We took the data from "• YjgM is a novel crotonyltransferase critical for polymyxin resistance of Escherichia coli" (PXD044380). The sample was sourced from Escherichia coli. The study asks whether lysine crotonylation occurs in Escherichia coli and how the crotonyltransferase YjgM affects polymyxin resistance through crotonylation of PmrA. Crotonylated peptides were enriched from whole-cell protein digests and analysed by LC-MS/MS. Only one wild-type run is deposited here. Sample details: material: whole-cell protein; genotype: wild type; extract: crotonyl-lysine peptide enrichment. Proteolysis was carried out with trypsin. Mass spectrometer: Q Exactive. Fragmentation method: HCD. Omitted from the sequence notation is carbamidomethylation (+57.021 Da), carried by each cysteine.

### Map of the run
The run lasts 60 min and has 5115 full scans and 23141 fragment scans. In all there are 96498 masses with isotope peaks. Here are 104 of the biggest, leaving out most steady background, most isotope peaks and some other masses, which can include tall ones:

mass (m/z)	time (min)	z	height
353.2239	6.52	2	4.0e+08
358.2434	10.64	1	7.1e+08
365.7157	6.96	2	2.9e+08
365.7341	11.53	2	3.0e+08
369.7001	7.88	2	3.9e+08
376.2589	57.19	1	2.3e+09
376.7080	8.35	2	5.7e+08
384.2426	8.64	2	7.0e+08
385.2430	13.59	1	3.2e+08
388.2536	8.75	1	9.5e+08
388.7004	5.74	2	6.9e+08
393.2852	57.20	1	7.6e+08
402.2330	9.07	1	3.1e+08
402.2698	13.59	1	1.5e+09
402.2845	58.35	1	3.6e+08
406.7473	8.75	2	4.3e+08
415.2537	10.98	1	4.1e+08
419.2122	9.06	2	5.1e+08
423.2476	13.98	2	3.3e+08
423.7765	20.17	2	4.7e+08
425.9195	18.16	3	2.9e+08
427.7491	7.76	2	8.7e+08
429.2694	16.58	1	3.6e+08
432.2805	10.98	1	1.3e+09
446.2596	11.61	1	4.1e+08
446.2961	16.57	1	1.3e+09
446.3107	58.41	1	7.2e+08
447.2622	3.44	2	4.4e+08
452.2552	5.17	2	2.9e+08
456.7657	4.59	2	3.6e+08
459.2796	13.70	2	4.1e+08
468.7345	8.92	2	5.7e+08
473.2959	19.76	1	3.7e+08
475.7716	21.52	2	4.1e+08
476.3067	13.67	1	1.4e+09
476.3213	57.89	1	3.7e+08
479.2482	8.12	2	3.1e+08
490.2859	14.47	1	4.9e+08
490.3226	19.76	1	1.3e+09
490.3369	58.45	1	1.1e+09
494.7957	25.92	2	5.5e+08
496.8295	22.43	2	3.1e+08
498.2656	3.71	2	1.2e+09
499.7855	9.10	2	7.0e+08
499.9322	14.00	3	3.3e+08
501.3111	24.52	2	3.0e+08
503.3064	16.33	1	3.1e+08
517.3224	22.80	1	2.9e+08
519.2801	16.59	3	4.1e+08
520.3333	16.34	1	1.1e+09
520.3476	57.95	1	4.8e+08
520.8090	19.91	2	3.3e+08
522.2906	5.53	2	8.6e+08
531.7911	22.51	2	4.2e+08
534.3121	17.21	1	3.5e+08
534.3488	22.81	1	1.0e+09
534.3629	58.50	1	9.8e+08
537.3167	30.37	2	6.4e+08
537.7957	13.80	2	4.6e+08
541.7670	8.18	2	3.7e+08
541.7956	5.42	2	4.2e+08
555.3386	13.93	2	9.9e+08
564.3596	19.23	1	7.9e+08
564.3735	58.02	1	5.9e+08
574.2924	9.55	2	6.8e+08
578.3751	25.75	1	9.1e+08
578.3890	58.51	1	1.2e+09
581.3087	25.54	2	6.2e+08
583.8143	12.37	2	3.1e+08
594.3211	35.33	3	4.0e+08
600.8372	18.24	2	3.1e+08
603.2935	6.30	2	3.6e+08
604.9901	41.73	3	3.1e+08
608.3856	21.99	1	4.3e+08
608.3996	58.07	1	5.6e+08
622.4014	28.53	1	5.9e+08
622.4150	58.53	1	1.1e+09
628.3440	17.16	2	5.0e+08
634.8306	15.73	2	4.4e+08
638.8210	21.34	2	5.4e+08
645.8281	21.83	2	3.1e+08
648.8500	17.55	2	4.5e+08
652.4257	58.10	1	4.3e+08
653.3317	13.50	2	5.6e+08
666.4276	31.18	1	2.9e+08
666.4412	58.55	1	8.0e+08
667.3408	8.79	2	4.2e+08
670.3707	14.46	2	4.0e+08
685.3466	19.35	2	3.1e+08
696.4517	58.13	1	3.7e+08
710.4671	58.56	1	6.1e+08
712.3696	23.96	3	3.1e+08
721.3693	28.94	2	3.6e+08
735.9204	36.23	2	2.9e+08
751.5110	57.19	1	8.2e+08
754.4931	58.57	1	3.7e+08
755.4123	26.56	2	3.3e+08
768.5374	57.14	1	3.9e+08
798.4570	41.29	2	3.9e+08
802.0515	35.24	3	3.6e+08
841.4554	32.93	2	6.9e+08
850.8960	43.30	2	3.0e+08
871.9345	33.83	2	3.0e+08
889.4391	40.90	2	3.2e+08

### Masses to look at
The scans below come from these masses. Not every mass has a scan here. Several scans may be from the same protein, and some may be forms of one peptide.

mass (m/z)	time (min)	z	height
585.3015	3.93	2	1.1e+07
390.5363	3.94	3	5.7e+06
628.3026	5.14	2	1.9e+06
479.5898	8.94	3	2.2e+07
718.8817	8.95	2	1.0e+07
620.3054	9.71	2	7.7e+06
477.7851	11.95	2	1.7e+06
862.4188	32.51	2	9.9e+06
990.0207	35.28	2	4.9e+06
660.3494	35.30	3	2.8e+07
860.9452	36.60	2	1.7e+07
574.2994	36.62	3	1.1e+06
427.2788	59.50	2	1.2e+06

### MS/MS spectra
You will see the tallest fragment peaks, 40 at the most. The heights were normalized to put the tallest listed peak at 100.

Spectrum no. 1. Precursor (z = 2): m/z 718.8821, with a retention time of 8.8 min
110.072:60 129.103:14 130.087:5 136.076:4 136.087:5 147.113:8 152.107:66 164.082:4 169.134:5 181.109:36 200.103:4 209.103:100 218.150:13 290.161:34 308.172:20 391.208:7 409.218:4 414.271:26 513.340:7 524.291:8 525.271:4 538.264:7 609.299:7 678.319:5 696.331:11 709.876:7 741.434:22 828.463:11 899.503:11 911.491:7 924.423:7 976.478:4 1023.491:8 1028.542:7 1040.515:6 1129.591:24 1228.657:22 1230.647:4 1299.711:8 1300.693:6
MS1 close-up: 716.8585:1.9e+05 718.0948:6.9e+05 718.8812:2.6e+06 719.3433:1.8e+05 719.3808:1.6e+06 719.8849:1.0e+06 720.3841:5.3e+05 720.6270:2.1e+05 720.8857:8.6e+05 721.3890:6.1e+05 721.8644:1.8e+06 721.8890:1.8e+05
Best match: HAVTEASPMVK(cr)AK
How sure: 99%
Ions assigned: imm H at 110.072; y1-H2O at 129.103; y1-NH3 at 130.087; y1 at 147.113; a2 at 181.109; b2 at 209.103; y2 at 218.150; b3-H2O at 290.161; b3 at 308.172; b4-H2O at 391.208; b4 at 409.218; y3 at 414.271; y4 at 513.340; PMVK(cr) internal at 524.291; b5 at 538.264; b6 at 609.299; b7-H2O at 678.319; b7 at 696.331; precursor-H2O^2+ at 709.876; y6 at 741.434; y7 at 828.463; y8 at 899.503; b9 at 924.423; b10 at 1023.491; y9 at 1028.542; y10 at 1129.591; y11 at 1228.657

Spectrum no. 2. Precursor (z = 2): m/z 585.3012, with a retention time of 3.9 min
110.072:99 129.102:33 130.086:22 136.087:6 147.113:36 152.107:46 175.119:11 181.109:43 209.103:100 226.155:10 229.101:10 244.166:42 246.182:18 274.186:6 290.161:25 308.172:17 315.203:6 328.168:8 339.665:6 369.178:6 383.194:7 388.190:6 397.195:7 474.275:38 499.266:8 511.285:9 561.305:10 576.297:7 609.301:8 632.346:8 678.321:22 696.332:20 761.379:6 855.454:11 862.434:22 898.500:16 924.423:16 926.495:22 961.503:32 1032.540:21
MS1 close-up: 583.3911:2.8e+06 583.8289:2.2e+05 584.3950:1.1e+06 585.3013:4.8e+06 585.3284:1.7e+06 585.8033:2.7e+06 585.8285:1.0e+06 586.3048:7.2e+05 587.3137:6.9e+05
Relative to scan 1, this peptide measures about 267.16 Da lighter. Shared peaks include that scan's b2, b3, b6, b7, b9 and y1. Shifted by that mass: that scan's y4 to 246.182 (y2 here), y6 to 474.275 (y4 here), y7 to 561.305 (y5 here), y8 to 632.346 (y6 here), y9 to 761.379 (y7 here).
Best match: HAVTEASPMVK
How sure: 99%
Ions assigned: imm H at 110.072; y1-H2O at 129.102; y1-NH3 at 130.086; y1 at 147.113; a2 at 181.109; b2 at 209.103; PM internal at 229.101; y2 at 246.182; b3-H2O at 290.161; b3 at 308.172; PMV internal at 328.168; b7-H2O^2+ at 339.665; b8-H2O^2+ at 388.190; b8^2+ at 397.195; y4 at 474.275; y5 at 561.305; precursor-H2O^2+ at 576.297; b6 at 609.301; y6 at 632.346; b7-H2O at 678.321; b7 at 696.332; y7 at 761.379; y8 at 862.434; b9 at 924.423; y9 at 961.503; y10 at 1032.540

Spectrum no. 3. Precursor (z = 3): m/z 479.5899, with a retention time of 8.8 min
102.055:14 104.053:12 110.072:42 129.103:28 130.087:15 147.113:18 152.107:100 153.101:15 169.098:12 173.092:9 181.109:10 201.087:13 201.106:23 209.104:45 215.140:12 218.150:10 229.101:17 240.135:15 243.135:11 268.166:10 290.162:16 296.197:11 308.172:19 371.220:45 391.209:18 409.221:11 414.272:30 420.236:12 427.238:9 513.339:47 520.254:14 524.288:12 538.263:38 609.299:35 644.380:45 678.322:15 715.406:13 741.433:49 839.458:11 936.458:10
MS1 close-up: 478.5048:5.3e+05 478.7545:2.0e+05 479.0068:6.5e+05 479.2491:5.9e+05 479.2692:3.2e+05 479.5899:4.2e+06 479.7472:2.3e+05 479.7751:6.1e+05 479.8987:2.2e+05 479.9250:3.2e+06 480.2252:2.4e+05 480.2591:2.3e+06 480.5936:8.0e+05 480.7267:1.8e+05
The same neutral mass as scan 1, in a different charge state and at about the same time. Recurring here: that scan's b4, b5, b6, y1, y2, y3, y4 and y6.
Best match: HAVTEASPMVK(cr)AK
How sure: 99%
Ions assigned: imm E at 102.055; imm M at 104.053; imm H at 110.072; y1-H2O at 129.103; y1-NH3 at 130.087; y1 at 147.113; EA-CO internal at 173.092; a2 at 181.109; EA internal at 201.087; PM-CO internal at 201.106; b2 at 209.104; y2 at 218.150; PM internal at 229.101; K(cr)A internal at 268.166; b3-H2O at 290.162; VK(cr) internal at 296.197; b3 at 308.172; y6^2+ at 371.220; b4-H2O at 391.209; b4 at 409.221; y3 at 414.272; MVK(cr) internal at 427.238; y4 at 513.339; b5-H2O at 520.254; PMVK(cr) internal at 524.288; b5 at 538.263; b6 at 609.299; y5 at 644.380; b7-H2O at 678.322; y6 at 741.433

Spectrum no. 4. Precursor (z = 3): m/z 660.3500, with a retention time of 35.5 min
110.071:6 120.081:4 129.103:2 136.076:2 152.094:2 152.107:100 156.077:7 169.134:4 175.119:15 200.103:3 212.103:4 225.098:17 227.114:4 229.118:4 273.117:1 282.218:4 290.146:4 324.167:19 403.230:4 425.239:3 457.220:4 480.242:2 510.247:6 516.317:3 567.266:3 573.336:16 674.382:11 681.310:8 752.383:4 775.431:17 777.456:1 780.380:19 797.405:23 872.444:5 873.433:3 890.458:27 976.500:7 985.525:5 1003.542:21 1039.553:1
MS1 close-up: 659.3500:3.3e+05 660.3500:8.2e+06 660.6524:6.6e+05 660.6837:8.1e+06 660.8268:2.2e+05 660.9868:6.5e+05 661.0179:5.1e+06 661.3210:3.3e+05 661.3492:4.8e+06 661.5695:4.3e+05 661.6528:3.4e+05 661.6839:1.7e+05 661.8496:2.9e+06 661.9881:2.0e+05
Best match: SHVWGNVK(cr)LDTTGLIDR
How sure: 99%
Ions assigned: imm H at 110.071; y1 at 175.119; b2 at 225.098; LD internal at 229.118; y2-NH3 at 273.117; y2 at 290.146; b3 at 324.167; y3 at 403.230; K(cr)LD internal at 425.239; VWGN internal at 457.220; b8-NH3^2+ at 480.242; b4 at 510.247; y4 at 516.317; b5 at 567.266; y5 at 573.336; y6 at 674.382; b6 at 681.310; a7 at 752.383; y7 at 775.431; b7 at 780.380; y8-H2O at 872.444; y8-NH3 at 873.433; y8 at 890.458; b8 at 976.500; y9-H2O at 985.525; y9 at 1003.542

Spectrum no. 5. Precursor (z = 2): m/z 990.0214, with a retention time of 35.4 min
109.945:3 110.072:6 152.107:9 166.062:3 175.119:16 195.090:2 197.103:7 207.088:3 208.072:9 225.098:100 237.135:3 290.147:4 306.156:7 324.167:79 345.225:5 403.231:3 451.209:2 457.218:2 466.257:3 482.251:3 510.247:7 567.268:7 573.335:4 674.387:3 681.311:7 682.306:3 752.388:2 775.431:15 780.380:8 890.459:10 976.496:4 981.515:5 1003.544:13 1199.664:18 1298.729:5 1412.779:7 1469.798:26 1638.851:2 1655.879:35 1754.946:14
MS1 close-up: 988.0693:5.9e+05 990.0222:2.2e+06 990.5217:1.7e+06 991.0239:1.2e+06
Same neutral mass as scan 4, in a different charge state and at about the same time. Shared peaks include that scan's y1, y2, y3, y5, y6, y7, y8 and y9.
Best match: SHVWGNVK(cr)LDTTGLIDR
How sure: 99%
Ions assigned: imm H at 110.072; y1 at 175.119; a2 at 197.103; b2-H2O at 207.088; b2 at 225.098; HV internal at 237.135; y2 at 290.147; b3-H2O at 306.156; b3 at 324.167; y3 at 403.231; VWGN internal at 457.218; a4 at 482.251; b4 at 510.247; b5 at 567.268; y5 at 573.335; y6 at 674.387; b6 at 681.311; a7 at 752.388; y7 at 775.431; b7 at 780.380; y8 at 890.459; b8 at 976.496; precursor-NH3^2+ at 981.515; y9 at 1003.544; y10 at 1199.664; y11 at 1298.729; y12 at 1412.779; y13 at 1469.798; y14-NH3 at 1638.851; y14 at 1655.879; y15 at 1754.946

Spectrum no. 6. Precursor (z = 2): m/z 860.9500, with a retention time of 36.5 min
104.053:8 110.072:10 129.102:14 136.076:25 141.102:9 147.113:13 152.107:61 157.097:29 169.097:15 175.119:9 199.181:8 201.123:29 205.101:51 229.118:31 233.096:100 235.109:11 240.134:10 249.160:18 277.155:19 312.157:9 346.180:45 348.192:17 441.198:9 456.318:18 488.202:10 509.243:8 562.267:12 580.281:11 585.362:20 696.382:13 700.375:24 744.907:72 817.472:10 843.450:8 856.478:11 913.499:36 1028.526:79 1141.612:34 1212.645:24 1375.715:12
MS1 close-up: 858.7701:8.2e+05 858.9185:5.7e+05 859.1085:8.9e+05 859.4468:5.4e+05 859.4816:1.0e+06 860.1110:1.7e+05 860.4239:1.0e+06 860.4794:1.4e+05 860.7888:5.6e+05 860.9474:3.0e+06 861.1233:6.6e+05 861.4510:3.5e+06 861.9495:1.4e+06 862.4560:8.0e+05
Best match: MTPPGLDK(cr)LPEAVER
How sure: 90%
Ions assigned: imm M at 104.053; y1 at 175.119; a2 at 205.101; b2 at 233.096; y12^2+ at 696.382; y13^2+ at 744.907

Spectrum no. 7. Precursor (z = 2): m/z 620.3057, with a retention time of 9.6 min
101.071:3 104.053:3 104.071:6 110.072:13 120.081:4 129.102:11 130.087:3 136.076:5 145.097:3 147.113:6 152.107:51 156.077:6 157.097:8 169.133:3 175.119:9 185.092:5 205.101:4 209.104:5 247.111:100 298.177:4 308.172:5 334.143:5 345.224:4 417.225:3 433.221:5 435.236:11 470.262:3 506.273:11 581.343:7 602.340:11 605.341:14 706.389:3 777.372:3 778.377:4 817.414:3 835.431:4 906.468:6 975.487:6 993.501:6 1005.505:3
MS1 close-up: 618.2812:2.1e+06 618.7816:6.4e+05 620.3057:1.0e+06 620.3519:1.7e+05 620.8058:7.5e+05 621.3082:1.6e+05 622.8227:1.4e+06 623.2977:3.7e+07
Best match: TK(cr)HAVTEASPM
How sure: 90%
Ions assigned: imm M at 104.053; imm H at 110.072; SP-CO internal at 157.097; SP internal at 185.092; HA internal at 209.104; y2 at 247.111; b2 at 298.177; HAV internal at 308.172; y3 at 334.143; b3-H2O at 417.225; b3 at 435.236; b4 at 506.273; b5 at 605.341; b6 at 706.389; b7-H2O at 817.414; b7 at 835.431; b8 at 906.468; b9-H2O at 975.487; b9 at 993.501

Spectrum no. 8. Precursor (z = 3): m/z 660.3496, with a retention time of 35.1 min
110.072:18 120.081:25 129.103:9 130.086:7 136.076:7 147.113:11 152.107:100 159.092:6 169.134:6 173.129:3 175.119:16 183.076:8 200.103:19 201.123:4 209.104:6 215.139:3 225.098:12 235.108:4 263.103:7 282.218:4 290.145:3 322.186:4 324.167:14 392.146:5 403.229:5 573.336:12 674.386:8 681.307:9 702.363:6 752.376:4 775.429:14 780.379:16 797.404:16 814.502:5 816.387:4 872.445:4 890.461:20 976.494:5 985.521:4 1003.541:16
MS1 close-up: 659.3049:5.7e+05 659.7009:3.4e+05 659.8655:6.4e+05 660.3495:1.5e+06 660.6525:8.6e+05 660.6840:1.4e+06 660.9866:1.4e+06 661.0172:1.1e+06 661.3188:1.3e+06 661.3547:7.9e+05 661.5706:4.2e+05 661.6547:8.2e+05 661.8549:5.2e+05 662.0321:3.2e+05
Same precursor as scan 4 and at about the same time. Recurring here: scan 4's y1, y2, y3, y5, y6, y7, y8 and y9.
Best match: SHVWGNVK(cr)LDTTGLIDR
How sure: 99%
Ions assigned: imm H at 110.072; imm W at 159.092; y1 at 175.119; b2 at 225.098; y2 at 290.145; b3 at 324.167; y3 at 403.229; y5 at 573.336; y6 at 674.386; b6 at 681.307; y7 at 775.429; b7 at 780.379; y8-H2O at 872.445; y8 at 890.461; b8 at 976.494; y9-H2O at 985.521; y9 at 1003.541

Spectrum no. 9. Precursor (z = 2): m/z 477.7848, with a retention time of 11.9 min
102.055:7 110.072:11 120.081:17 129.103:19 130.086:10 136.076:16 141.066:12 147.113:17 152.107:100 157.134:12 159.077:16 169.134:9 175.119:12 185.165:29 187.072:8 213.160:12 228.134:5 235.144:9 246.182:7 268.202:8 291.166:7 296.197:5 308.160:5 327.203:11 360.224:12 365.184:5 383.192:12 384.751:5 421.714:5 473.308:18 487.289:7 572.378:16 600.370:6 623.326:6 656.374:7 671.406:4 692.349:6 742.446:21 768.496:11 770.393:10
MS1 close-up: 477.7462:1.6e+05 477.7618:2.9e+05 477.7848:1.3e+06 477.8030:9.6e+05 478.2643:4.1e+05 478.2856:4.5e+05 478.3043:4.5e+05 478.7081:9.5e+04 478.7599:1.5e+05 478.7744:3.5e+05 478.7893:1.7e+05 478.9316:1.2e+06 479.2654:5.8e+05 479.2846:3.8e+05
Best match: GEK(cr)VLNVK
How sure: 99%
Ions assigned: imm E at 102.055; y1-H2O at 129.103; y1-NH3 at 130.086; y1 at 147.113; a2 at 159.077; b2 at 187.072; y2 at 246.182; VLN internal at 327.203; y3 at 360.224; b3-H2O at 365.184; b3 at 383.192; y6^2+ at 384.751; y4 at 473.308; y5 at 572.378; y6 at 768.496

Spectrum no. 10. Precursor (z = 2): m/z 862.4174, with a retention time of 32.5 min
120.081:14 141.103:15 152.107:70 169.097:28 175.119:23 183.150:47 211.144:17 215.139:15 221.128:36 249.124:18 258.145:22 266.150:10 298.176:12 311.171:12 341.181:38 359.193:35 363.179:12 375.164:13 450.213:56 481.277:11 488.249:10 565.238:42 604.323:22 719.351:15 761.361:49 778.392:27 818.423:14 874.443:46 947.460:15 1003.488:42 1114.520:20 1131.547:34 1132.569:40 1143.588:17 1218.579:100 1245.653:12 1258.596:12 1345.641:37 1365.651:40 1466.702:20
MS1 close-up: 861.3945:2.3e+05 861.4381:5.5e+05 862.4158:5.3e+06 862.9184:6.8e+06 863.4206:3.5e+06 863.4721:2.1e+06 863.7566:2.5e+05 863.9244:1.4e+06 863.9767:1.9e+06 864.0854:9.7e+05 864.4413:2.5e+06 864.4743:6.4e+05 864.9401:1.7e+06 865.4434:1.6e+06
Best match: SGITFSQELK(cr)DSGMR
How sure: 99%
Ions assigned: imm F at 120.081; y1 at 175.119; IT internal at 215.139; TF-CO internal at 221.128; TF internal at 249.124; b3 at 258.145; b4-H2O at 341.181; b4 at 359.193; y3 at 363.179; y4 at 450.213; b5-H2O at 488.249; y5 at 565.238; y6 at 761.361; y7 at 874.443; y8 at 1003.488; y9-NH3 at 1114.520; y9 at 1131.547; y10 at 1218.579; y11 at 1365.651; y12 at 1466.702

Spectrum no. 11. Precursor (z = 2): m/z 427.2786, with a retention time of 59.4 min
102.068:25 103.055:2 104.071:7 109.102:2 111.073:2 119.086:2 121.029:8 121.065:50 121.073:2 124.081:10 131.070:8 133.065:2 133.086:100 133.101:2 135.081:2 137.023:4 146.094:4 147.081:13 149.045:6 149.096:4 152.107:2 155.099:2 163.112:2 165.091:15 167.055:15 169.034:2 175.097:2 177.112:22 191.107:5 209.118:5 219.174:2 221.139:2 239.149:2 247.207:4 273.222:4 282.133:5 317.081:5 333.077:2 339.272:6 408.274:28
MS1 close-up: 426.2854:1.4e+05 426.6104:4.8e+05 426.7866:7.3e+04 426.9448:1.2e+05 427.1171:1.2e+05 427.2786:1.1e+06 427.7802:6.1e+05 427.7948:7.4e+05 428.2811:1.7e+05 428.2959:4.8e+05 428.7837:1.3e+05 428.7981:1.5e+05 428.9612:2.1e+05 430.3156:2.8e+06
Best match: unidentified

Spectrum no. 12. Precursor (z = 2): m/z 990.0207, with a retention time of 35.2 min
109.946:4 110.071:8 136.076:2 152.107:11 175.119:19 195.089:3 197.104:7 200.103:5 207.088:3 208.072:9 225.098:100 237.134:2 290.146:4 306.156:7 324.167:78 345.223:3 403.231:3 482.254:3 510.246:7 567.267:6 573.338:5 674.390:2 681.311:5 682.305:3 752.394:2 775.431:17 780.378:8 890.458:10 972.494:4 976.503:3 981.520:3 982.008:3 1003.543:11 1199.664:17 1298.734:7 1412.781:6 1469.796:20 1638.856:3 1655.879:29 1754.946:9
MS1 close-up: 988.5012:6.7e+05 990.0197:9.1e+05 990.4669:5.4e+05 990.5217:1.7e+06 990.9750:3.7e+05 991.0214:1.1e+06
The same neutral mass as scan 8, in a different charge state and at about the same time. Recurring here: that scan's y1, y2, y3, y5, y6, y7, y8 and y9.
Best match: SHVWGNVK(cr)LDTTGLIDR
How sure: 99%
Ions assigned: imm H at 110.071; y1 at 175.119; a2 at 197.104; b2-H2O at 207.088; b2 at 225.098; HV internal at 237.134; y2 at 290.146; b3-H2O at 306.156; b3 at 324.167; y3 at 403.231; a4 at 482.254; b4 at 510.246; b5 at 567.267; y5 at 573.338; y6 at 674.390; b6 at 681.311; y7 at 775.431; b7 at 780.378; y8 at 890.458; b8 at 976.503; y9 at 1003.543; y10 at 1199.664; y11 at 1298.734; y12 at 1412.781; y13 at 1469.796; y14-NH3 at 1638.856; y14 at 1655.879; y15 at 1754.946

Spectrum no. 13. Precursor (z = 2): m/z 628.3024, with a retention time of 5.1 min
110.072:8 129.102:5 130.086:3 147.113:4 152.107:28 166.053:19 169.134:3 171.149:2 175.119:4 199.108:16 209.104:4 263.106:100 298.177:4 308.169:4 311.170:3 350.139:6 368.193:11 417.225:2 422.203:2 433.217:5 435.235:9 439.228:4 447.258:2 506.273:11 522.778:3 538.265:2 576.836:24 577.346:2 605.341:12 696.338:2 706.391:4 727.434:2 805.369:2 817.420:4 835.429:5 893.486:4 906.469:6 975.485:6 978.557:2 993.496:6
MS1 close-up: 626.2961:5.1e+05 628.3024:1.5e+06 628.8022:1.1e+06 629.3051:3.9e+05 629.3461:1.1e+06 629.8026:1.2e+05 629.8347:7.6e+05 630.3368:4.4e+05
Compared with scan 7, this peptide measures about 15.99 Da heavier. Recurring here: scan 7's b2, b3, b4, b5, b6, b7, b8 and b9. Shifted by that mass: that scan's y2 to 263.106, y3 to 350.139.
Best match: TK(cr)HAVTEASPM(ox)
How sure: 90%
Ions assigned: imm H at 110.072; y1 at 166.053; y2-CH4SO at 199.108; HA internal at 209.104; y2 at 263.106; b2 at 298.177; y3 at 350.139; b3-H2O at 417.225; b3 at 435.235; b4 at 506.273; a5 at 577.346; b5 at 605.341; b6 at 706.391; b7-H2O at 817.420; b7 at 835.429; b8 at 906.469; b9-H2O at 975.485; b9 at 993.496

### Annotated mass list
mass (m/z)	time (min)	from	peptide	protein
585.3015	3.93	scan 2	HAVTEASPMVK	rpsF
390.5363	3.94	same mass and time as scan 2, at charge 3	HAVTEASPMVK	rpsF
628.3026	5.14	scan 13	TK(cr)HAVTEASPM(ox)	rpsF
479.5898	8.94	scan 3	HAVTEASPMVK(cr)AK	rpsF
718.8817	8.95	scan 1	HAVTEASPMVK(cr)AK	rpsF
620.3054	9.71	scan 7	TK(cr)HAVTEASPM	rpsF
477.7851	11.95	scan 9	GEK(cr)VLNVK	murD
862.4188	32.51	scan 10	SGITFSQELK(cr)DSGMR	fabB
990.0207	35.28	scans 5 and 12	SHVWGNVK(cr)LDTTGLIDR	fabB
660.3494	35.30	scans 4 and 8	SHVWGNVK(cr)LDTTGLIDR	fabB
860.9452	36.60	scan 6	MTPPGLDK(cr)LPEAVER	murD
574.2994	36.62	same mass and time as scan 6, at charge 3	MTPPGLDK(cr)LPEAVER	murD
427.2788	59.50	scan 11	unlabelled	-

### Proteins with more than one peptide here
- Scans 1, 2, 3, 7 and 13: 3 peptides of Small ribosomal subunit protein bS6 (rpsF, P0A4D1). These scans cover residues 92-106 of its 131 residues.
- Scans 4, 5, 8, 10 and 12: 2 peptides of 3-oxoacyl-[acyl-carrier-protein] synthase 1 (fabB, P0A953). These scans cover residues 31-62 of its 406 residues.
- Scans 6 and 9: 2 peptides of UDP-N-acetylmuramoylalanine--D-glutamate ligase (murD, Q8X9Y9). These scans cover residues 39-53 and 253-260 of its 438 residues.